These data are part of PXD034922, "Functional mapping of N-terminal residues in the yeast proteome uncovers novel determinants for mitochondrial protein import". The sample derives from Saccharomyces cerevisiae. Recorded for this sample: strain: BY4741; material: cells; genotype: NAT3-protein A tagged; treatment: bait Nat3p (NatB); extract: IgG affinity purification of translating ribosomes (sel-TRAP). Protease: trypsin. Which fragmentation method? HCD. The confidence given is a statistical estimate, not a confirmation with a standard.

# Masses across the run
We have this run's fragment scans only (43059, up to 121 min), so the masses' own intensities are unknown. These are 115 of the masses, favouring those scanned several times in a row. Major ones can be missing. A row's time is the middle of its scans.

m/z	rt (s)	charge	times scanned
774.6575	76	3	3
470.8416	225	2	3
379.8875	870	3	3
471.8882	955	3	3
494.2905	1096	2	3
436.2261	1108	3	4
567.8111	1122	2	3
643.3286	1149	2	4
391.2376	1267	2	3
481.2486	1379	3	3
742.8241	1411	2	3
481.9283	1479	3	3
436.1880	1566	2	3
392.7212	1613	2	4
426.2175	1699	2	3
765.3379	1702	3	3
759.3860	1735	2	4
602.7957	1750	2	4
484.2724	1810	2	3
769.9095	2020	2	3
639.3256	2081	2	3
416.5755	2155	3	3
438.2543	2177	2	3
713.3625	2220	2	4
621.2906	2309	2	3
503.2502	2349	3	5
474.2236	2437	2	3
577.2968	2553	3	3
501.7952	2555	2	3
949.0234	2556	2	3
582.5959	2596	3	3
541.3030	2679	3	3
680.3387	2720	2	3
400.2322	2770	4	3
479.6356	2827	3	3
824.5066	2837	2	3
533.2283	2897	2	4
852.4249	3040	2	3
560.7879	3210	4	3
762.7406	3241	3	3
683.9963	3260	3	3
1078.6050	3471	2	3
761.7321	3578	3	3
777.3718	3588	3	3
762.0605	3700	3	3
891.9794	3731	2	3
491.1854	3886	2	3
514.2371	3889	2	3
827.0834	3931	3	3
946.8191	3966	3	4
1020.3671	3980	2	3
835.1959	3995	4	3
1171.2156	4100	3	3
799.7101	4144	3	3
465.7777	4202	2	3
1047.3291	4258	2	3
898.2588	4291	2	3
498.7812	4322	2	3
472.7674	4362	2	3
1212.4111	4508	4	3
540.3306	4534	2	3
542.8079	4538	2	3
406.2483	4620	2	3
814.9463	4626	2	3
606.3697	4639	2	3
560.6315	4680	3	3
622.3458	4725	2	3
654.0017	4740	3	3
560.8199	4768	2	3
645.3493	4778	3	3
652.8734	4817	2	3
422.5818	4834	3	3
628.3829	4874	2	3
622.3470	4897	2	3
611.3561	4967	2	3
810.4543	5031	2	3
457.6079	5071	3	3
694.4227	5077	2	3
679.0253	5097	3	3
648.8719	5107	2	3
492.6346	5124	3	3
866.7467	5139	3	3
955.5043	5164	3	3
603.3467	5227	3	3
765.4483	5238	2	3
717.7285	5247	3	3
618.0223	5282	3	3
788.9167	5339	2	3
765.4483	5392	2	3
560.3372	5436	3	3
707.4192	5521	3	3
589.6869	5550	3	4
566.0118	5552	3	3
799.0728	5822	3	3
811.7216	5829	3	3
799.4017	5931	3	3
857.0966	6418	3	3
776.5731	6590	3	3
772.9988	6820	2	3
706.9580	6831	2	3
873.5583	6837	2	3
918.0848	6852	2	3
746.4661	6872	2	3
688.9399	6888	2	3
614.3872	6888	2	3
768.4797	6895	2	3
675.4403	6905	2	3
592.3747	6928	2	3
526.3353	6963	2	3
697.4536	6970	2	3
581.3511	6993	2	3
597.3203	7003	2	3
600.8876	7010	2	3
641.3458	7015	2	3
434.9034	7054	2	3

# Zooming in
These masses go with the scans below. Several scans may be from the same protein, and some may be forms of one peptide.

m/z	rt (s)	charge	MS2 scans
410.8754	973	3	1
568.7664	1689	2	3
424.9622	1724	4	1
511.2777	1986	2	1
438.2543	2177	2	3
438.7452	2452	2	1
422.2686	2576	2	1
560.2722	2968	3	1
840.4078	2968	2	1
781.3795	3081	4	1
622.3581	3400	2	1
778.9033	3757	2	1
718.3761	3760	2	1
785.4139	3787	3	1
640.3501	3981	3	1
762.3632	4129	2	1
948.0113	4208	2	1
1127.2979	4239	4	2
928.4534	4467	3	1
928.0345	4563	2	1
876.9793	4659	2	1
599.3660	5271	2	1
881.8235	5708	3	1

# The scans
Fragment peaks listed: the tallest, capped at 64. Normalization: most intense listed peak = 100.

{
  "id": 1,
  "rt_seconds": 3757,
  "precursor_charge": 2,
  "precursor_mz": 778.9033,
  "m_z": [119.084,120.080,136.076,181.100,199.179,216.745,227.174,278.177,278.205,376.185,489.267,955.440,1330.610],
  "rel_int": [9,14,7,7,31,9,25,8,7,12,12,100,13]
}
Assignment: ILFDLPGYSTSTSR (0.60)
Source protein: Genetic interactor of prohibitins 3, mitochondrial (GEP3, Q08622), if the peptide is right
Assigned peaks:
ion	m/z
F immonium	120.080
Y immonium	136.076
a2	199.179
b2	227.174
int. LFD	376.185
b4	489.267
y9	955.440
y12	1330.610

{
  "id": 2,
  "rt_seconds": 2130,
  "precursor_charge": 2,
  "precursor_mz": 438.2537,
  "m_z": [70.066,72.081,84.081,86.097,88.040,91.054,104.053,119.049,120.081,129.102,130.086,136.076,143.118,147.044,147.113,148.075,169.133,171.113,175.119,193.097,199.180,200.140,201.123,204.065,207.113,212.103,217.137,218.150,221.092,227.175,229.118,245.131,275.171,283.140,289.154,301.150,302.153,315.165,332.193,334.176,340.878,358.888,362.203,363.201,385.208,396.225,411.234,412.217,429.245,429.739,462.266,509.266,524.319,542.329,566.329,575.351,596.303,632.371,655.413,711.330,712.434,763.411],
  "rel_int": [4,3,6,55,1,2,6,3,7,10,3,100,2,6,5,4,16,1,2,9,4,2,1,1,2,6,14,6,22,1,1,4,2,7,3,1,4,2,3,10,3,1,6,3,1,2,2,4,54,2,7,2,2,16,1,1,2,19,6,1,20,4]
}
Assignment: YGLLPNAK (0.99)
Source protein: 5'-3' exoribonuclease 1 (XRN1, P22147)
Assigned peaks:
ion	m/z
P immonium	70.066
K-NH3 immonium	84.081
L/I immonium	86.097
y1-H2O	129.102
y1-NH3	130.086
Y immonium	136.076
int. GL-CO	143.118
y1	147.113
int. GL	171.113
a2	193.097
int. LL-CO	199.180
y2-H2O	200.140
y2-NH3	201.123
int. PN	212.103
y2	218.150
b2	221.092
int. LL	227.175
int. PNA	283.140
y3-NH3	315.165
y3	332.193
b3	334.176
int. LPNA	396.225
y4-H2O	411.234
y4-NH3	412.217
y4	429.245
prec-NH3^2	429.739
y5	542.329
y6	655.413
y7	712.434

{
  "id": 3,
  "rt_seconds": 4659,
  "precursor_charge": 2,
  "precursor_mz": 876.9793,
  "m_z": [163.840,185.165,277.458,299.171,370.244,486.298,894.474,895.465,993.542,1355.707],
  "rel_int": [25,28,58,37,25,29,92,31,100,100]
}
Assignment: LANVTNFVFNFPTLR (0.90)
Source protein: Protein FMP27, mitochondrial (FMP27, Q06179)
Assigned peaks:
ion	m/z
b3	299.171
y4	486.298
y7	894.474
y8	993.542
y11	1355.707

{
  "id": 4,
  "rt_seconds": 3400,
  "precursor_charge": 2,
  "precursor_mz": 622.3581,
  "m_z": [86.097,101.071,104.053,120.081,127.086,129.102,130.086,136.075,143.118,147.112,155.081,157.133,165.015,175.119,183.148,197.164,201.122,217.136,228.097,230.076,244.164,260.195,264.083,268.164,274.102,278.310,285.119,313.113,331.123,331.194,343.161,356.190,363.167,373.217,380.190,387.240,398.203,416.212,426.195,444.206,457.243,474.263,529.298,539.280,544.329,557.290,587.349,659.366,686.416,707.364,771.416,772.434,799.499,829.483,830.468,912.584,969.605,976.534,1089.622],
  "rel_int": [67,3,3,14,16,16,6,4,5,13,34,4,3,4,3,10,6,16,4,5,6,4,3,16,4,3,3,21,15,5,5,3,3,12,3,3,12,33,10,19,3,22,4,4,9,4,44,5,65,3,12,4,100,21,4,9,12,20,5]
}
Assignment: GPLFGLQSISPK (0.99)
Source protein: Protein FMP27, mitochondrial (FMP27, Q06179)
Assigned peaks:
ion	m/z
L/I immonium	86.097
Q immonium	101.071
F immonium	120.081
a2	127.086
y1-H2O	129.102
y1-NH3	130.086
y1	147.112
b2	155.081
y2	244.164
b3	268.164
y3	331.194
int. QSIS	416.212
y6	659.366
y8	829.483
y9	976.534
y10	1089.622

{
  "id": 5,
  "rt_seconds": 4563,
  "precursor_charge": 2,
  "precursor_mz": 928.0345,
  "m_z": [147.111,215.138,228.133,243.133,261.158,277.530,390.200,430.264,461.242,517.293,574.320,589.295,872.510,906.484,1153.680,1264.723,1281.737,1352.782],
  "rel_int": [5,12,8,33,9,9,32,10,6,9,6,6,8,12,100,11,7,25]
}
Assignment: ELFLAQPALLELSPSVK (0.99)
Source protein: Serine/threonine-protein phosphatase PP-Z2 (PPZ2, P33329)
Assigned peaks:
ion	m/z
y1	147.111
a2	215.138
b2	243.133
int. LF	261.158
b3	390.200
y4	430.264
y5	517.293
b5	574.320
y8	872.510
y11	1153.680
y12-NH3	1264.723
y12	1281.737
y13	1352.782

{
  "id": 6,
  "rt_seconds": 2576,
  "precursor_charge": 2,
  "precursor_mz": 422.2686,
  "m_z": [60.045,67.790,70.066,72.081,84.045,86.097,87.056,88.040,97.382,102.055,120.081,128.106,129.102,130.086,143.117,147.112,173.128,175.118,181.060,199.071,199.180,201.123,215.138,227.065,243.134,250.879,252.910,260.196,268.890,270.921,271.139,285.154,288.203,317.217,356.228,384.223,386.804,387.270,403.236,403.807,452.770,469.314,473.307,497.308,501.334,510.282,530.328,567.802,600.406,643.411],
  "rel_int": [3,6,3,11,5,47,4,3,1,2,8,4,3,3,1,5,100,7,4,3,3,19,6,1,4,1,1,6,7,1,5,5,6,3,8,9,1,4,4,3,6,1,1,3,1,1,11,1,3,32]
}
Assignment: SILGNVIK (0.98)
Source protein: Poly(A) RNA polymerase protein 2 (PAP2, P53632) (or a close relative)
Assigned peaks:
ion	m/z
a1	60.045
V immonium	72.081
L/I immonium	86.097
N immonium	87.056
y1-H2O	129.102
y1-NH3	130.086
y1	147.112
a2	173.128
b2	201.123
y2	260.196
int. GNV	271.139
int. LGN	285.154
int. LGNV	384.223
y4	473.307
y5	530.328
y6	643.411

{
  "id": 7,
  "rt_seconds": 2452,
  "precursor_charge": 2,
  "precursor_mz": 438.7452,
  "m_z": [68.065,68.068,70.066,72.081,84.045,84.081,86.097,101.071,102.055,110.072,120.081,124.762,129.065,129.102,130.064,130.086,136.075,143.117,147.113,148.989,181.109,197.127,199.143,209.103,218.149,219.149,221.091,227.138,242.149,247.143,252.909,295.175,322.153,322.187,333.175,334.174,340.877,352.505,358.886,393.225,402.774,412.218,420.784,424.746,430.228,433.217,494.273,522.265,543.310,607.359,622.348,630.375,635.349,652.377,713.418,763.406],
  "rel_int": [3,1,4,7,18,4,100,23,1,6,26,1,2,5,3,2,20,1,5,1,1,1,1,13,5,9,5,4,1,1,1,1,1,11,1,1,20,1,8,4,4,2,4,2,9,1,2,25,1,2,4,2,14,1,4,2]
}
Against scan 2, this peptide measures about 0.98 Da heavier. The peaks in common include scan 2's b2, b3, y1 and y2. Shifted by that mass: scan 2's y3 to 333.175, y4 to 430.228, y5 to 543.310, y7 to 713.418.
Assignment: YGLLPN(deam)AK (0.98)
Source protein: 5'-3' exoribonuclease 1 (XRN1, P22147)
Assigned peaks:
ion	m/z
P immonium	70.066
K-NH3 immonium	84.081
L/I immonium	86.097
y1-H2O	129.102
y1-NH3	130.086
Y immonium	136.075
y1	147.113
y2	218.149
b2	221.091
y3	333.175
b3	334.174
y4-H2O	412.218
y4	430.228
y5	543.310
y7	713.418

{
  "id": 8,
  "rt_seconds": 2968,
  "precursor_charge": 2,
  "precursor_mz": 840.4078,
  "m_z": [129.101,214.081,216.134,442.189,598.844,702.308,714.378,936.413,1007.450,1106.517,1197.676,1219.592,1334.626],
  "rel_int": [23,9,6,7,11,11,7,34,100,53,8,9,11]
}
Assignment: GSSLDLVASFSHDSTR picked at isotope +1 (0.90)
Source protein: U3 small nucleolar RNA-associated protein 9 (UTP9, P38882)
Assigned peaks:
ion	m/z
b3-H2O	214.081
b5-H2O	442.189
y6	702.308
y8	936.413
y9	1007.450
y10	1106.517
y11	1219.592
y12	1334.626

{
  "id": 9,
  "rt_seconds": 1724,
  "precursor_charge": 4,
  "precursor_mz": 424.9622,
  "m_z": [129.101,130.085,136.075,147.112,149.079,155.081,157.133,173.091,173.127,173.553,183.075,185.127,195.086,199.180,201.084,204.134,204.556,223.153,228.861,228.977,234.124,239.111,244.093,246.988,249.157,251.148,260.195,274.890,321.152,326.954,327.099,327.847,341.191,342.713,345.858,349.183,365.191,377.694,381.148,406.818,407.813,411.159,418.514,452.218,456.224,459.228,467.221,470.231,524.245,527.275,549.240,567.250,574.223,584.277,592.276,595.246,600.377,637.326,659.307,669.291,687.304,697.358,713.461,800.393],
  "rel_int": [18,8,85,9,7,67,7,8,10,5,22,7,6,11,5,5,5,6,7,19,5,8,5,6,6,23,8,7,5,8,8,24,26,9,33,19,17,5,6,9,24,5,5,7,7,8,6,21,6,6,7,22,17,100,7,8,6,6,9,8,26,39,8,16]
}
Assignment: EALLHTDGYINEHGK (0.99)
Source protein: 5'-3' exoribonuclease 1 (XRN1, P22147)
Assigned peaks:
ion	m/z
y1-H2O	129.101
y1-NH3	130.085
Y immonium	136.075
y1	147.112
int. AL-CO	157.133
a2	173.091
b2-H2O	183.075
int. AL	185.127
int. HG	195.086
b2	201.084
y2	204.134
int. LH-CO	223.153
int. HT	239.111
int. NE	244.093
int. LH	251.148
y3	341.191
y6^2	349.183
int. NEH	381.148
int. HTDG	411.159
y4-H2O	452.218
y8^2	459.228
int. LHTD	467.221
y4	470.231
y5-NH3	567.250
y5	584.277
y6	697.358

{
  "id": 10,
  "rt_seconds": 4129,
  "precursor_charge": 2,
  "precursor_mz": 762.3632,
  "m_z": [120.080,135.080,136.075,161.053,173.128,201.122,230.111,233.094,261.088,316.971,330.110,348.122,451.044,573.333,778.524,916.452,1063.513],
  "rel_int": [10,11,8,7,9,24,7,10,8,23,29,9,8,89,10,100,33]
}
Assignment: EMSLFPMDPTLSR (0.90)
Source protein: Pre-mRNA-splicing factor ATP-dependent RNA helicase PRP22 (PRP22, P24384)
Assigned peaks:
ion	m/z
F immonium	120.080
int. SL-CO	173.128
int. SL	201.122
a2	233.094
b2	261.088
b3-H2O	330.110
b3	348.122
y5	573.333
y8	916.452
y9	1063.513

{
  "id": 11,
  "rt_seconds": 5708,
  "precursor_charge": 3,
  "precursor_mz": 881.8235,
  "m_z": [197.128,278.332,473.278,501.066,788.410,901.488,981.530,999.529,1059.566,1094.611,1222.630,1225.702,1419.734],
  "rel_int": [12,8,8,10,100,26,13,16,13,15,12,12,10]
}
Assignment: TLGDSIGELLILPVYSALPSEIQSK (0.90)
Source protein: Pre-mRNA-splicing factor ATP-dependent RNA helicase PRP22 (PRP22, P24384)
Assigned peaks:
ion	m/z
b2-H2O	197.128
y7	788.410
y8	901.488
b10-H2O	981.530
b10	999.529
y10	1059.566
b11-H2O	1094.611
y11	1222.630
b12	1225.702

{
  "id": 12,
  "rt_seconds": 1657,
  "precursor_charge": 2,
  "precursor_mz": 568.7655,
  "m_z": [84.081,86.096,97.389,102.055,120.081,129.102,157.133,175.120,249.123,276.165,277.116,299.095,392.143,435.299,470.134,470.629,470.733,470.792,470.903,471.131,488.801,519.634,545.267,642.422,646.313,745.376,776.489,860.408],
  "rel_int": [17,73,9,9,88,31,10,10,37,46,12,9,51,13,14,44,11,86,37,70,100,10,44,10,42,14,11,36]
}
Assignment: FEDVTGPDTR (0.99)
Source protein: Pre-mRNA-splicing factor ATP-dependent RNA helicase PRP22 (PRP22, P24384)
Assigned peaks:
ion	m/z
E immonium	102.055
F immonium	120.081
y1	175.120
a2	249.123
y2	276.165
b2	277.116
b3	392.143
y5	545.267
y6	646.313
y7	745.376
y8	860.408

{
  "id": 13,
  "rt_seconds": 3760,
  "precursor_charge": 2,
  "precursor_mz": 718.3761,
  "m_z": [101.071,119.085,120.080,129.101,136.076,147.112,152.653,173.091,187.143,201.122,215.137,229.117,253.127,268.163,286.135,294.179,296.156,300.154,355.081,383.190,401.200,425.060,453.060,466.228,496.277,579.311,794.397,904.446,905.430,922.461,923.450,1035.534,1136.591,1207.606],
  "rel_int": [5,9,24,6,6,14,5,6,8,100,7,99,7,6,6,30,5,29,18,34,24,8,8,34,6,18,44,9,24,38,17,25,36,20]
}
Assignment: DLATLQSQIGDFK (0.99)
Source protein: N-terminal acetyltransferase A complex subunit NAT1 (NAT1, P12945)
Assigned peaks:
ion	m/z
Q immonium	101.071
F immonium	120.080
y1-H2O	129.101
y1	147.112
int. AT	173.091
int. TL-CO	187.143
a2	201.122
int. TL	215.137
b2	229.117
y2	294.179
b3	300.154
b4-H2O	383.190
b4	401.200
y4	466.228
b5-H2O	496.277
y5	579.311
y7	794.397
y8-H2O	904.446
y8-NH3	905.430
y8	922.461
y9	1035.534
y10	1136.591

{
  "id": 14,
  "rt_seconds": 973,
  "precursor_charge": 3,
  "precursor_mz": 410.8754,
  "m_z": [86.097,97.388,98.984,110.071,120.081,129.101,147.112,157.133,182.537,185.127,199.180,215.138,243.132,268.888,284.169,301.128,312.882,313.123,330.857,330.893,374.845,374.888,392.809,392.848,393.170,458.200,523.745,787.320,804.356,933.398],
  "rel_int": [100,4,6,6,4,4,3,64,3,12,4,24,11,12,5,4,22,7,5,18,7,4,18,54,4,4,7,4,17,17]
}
Assignment: AIIENENYHK (0.99)
Source protein: Poly(A) RNA polymerase protein 2 (PAP2, P53632)
Assigned peaks:
ion	m/z
L/I immonium	86.097
H immonium	110.071
y1-H2O	129.101
y1	147.112
a2	157.133
b2	185.127
int. IE-CO	215.138
int. IE	243.132
y2	284.169
int. YH	301.128
y7-H2O^2	458.200
y8^2	523.745
y6	804.356
y7	933.398

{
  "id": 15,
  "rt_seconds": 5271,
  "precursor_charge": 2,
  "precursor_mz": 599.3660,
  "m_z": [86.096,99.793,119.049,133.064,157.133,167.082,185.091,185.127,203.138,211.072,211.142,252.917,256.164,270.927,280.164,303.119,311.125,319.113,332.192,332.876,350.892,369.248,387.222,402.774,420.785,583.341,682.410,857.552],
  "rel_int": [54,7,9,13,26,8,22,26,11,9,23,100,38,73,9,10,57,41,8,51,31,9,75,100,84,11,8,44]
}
Assignment: ALAIFVPVPSLA (0.99)
Source protein: Small ribosomal subunit protein eS7A (RPS7A, P26786)
Assigned peaks:
ion	m/z
L/I immonium	86.096
a2	157.133
b2	185.127
y2	203.138
b3	256.164
int. AIF	332.192
b4	369.248
y4	387.222
y6	583.341
y7	682.410

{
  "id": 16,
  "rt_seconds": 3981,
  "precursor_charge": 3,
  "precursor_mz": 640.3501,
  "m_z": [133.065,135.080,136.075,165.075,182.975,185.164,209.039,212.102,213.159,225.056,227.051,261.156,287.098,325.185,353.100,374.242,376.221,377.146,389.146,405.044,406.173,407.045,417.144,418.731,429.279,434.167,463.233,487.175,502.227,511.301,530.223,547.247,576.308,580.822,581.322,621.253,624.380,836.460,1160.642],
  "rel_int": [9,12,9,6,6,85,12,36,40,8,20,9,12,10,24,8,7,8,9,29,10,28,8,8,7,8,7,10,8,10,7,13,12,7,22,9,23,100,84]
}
Assignment: VIGNDFLPNLPDLHLNK (0.90)
Source protein: 5'-3' exoribonuclease 1 (XRN1, P22147)
Assigned peaks:
ion	m/z
a2	185.164
int. PN	212.102
b2	213.159
y2	261.156
int. GND	287.098
int. LPN	325.185
y3	374.242
int. NDF	377.146
y7^2	418.731
int. GNDF	434.167
y4	511.301
int. PDLHL	576.308
y10^2	580.822
y5	624.380
y7	836.460
y10	1160.642

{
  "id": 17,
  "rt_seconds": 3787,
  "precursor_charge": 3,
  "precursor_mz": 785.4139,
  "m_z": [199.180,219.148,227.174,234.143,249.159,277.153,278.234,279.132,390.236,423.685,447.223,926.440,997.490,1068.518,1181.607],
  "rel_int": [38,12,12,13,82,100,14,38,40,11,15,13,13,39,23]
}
Assignment: YLLIANNEELIAYDLKEDSK (0.90)
Source protein: U3 small nucleolar RNA-associated protein 9 (UTP9, P38882)
Assigned peaks:
ion	m/z
int. LL-CO	199.180
int. LL	227.174
y2	234.143
a2	249.159
b2	277.153
b3	390.236
y16^2	926.440
y8	997.490
y9	1068.518
y10	1181.607

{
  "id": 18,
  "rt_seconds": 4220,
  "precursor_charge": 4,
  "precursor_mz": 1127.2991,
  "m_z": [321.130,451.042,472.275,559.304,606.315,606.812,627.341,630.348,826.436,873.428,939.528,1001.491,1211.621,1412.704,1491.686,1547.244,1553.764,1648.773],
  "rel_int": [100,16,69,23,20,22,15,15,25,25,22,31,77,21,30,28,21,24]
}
Assignment: LREDLAQLSMQEGEDDEIEVIEHSNVISNPLQDQASPVEK picked at isotope +1 (0.85)
Source protein: U3 small nucleolar RNA-associated protein 9 (UTP9, P38882)
Assigned peaks:
ion	m/z
y4	472.275
y5	559.304
y11^2	606.315
y11^2 isotope	606.812
b5	627.341
y6	630.348
b7	826.436
y8	873.428
b8	939.528
y9	1001.491
y11	1211.621
y13	1412.704
b27^2	1547.244

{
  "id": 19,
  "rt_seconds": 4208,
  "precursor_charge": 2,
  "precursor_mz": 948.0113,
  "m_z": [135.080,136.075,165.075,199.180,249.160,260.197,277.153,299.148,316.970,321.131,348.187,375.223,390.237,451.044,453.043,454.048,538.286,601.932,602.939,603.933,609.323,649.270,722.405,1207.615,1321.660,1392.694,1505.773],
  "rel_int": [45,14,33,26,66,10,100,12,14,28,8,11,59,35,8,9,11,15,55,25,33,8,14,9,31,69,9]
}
Against scan 17, the neutral mass is about 459.21 Da lighter. The peaks in common include scan 17's b2 and b3. Moved by the same mass: scan 17's y8 to 538.286 (y4 here), y10 to 722.405 (y6 here).
Assignment: YLLIANNEELIAYDLK (0.99)
Source protein: U3 small nucleolar RNA-associated protein 9 (UTP9, P38882)
Assigned peaks:
ion	m/z
Y immonium	136.075
a2	249.160
y2	260.197
b2	277.153
y3	375.223
b3	390.237
y4	538.286
y5	609.323
y6	722.405
y10	1207.615
y11	1321.660
y12	1392.694
y13	1505.773

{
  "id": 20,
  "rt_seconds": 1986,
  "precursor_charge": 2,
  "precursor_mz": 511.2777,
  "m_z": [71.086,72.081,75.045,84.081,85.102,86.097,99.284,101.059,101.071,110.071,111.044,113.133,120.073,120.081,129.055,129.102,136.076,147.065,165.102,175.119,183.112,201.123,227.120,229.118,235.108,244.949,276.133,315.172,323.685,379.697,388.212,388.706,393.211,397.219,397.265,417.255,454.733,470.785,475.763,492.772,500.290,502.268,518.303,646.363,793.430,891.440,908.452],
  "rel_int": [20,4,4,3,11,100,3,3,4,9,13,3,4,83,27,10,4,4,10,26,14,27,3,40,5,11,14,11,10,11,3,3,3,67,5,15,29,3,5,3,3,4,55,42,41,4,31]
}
Assignment: LDFQTNKR (0.90)
Source protein: Small ribosomal subunit protein eS17B (RPS17B, P14127) (or a close relative)
Assigned peaks:
ion	m/z
K-NH3 immonium	84.081
L/I immonium	86.097
Q immonium	101.071
F immonium	120.081
y1	175.119
a2	201.123
b2	229.118
int. FQ	276.133
y5-NH3^2	315.172
y5^2	323.685
y6-H2O^2	388.212
y6-NH3^2	388.706
y6^2	397.219
y3	417.255
y7^2	454.733
y4-H2O	500.290
prec-H2O^2	502.268
y4	518.303
y5	646.363
y6	793.430
y7	908.452

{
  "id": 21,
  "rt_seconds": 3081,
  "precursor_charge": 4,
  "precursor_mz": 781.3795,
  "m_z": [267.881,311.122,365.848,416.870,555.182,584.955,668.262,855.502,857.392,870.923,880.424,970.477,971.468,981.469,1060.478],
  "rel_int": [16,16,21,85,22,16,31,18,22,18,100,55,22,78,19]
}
Assignment: KAIENGDEIPKGEPFDSNSITPGTEFMAK (0.60)
Source protein: 5'-3' exoribonuclease 1 (XRN1, P22147), if the peptide is right
Assigned peaks:
ion	m/z
b8	857.392
b16^2	870.923
y8	880.424
b9	970.477
b18^2	971.468
y9	981.469

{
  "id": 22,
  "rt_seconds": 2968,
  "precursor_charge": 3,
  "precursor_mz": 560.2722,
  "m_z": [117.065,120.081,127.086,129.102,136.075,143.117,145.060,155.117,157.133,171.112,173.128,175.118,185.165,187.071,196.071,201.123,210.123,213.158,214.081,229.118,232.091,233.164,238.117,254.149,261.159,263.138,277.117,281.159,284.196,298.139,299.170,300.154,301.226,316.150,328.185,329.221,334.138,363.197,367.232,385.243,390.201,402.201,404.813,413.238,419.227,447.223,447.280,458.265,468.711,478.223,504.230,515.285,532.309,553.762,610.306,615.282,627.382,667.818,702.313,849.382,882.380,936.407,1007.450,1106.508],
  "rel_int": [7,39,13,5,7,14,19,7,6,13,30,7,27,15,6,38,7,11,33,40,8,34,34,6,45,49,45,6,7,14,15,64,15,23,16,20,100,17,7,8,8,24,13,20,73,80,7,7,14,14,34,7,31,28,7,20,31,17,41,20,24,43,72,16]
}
Assignment: GSSLDLVASFSHDSTR (0.99)
Source protein: U3 small nucleolar RNA-associated protein 9 (UTP9, P38882)
Assigned peaks:
ion	m/z
a2	117.065
F immonium	120.081
b2	145.060
y1	175.118
b3-H2O	214.081
b3	232.091
int. LVA	284.196
int. SLD-H2O	298.139
int. SLD	316.150
int. DLV	328.185
y3	363.197
y8^2	468.711
y4	478.223
y9^2	504.230
y10^2	553.762
y11^2	610.306
y5	615.282
y12^2	667.818
y6	702.313
y7	849.382
y8	936.407
y9	1007.450
y10	1106.508

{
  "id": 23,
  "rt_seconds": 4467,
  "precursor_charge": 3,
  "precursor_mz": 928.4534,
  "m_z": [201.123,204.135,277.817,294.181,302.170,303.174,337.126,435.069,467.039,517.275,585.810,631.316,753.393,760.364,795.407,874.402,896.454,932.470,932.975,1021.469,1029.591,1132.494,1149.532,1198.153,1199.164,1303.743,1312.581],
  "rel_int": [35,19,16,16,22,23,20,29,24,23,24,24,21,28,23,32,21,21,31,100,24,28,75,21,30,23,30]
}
Assignment: SITPPVTISNLSNFYQFNENINDR (0.90)
Source protein: Ubiquitin carboxyl-terminal hydrolase 10 (UBP10, P53874)
Assigned peaks:
ion	m/z
b2	201.123
int. PPV	294.181
b3	302.170
y4	517.275
y5	631.316
y6	760.364
y7	874.402
y8	1021.469
y9-NH3	1132.494
y9	1149.532
y10	1312.581

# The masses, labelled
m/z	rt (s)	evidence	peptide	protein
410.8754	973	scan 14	AIIENENYHK	PAP2
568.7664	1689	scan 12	FEDVTGPDTR	PRP22
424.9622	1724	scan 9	EALLHTDGYINEHGK	XRN1
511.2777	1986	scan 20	LDFQTNKR	RPS17B (or a close relative)
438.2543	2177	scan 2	YGLLPNAK	XRN1
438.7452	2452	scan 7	YGLLPN(deam)AK	XRN1
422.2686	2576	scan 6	SILGNVIK	PAP2 (or a close relative)
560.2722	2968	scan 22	GSSLDLVASFSHDSTR	UTP9
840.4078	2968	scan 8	GSSLDLVASFSHDSTR picked at isotope +1	UTP9
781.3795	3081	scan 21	KAIENGDEIPKGEPFDSNSITPGTEFMAK (uncertain)	XRN1, if the peptide is right
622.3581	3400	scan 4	GPLFGLQSISPK	FMP27
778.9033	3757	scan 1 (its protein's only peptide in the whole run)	ILFDLPGYSTSTSR (uncertain)	GEP3, if the peptide is right (rests on one peptide)
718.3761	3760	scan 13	DLATLQSQIGDFK	NAT1
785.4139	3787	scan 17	YLLIANNEELIAYDLKEDSK	UTP9
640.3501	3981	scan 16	VIGNDFLPNLPDLHLNK	XRN1
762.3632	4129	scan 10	EMSLFPMDPTLSR	PRP22
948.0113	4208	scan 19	YLLIANNEELIAYDLK	UTP9
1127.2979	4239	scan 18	LREDLAQLSMQEGEDDEIEVIEHSNVISNPLQDQASPVEK picked at isotope +1	UTP9
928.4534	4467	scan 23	SITPPVTISNLSNFYQFNENINDR	UBP10
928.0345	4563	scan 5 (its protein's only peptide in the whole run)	ELFLAQPALLELSPSVK	PPZ2 (rests on one peptide)
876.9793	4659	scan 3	LANVTNFVFNFPTLR	FMP27
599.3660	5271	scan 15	ALAIFVPVPSLA	RPS7A
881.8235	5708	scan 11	TLGDSIGELLILPVYSALPSEIQSK	PRP22

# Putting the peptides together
- Scans 2, 7, 9 and 16: 3 peptides of 5'-3' exoribonuclease 1 (XRN1, P22147). These scans cover residues 287-303, 315-329 and 722-729 of its 1528 residues. Scan 21 may belong here too.
- Scans 3 and 4: 2 peptides of Protein FMP27, mitochondrial (FMP27, Q06179). These scans cover residues 1662-1673 and 2547-2561 of its 2628 residues.
- Scans 6 and 14: 2 peptides of Poly(A) RNA polymerase protein 2 (PAP2, P53632). These scans cover residues 473-480 and 499-508 of its 584 residues. 1 of the peptides could also come from a close relative.
- Scans 8, 17, 18, 19 and 22: 4 peptides of U3 small nucleolar RNA-associated protein 9 (UTP9, P38882). These scans cover residues 2-17, 228-247 and 512-551 of its 575 residues.
- Scans 10, 11 and 12: 3 peptides of Pre-mRNA-splicing factor ATP-dependent RNA helicase PRP22 (PRP22, P24384). These scans cover residues 566-575, 717-741 and 897-909 of its 1145 residues.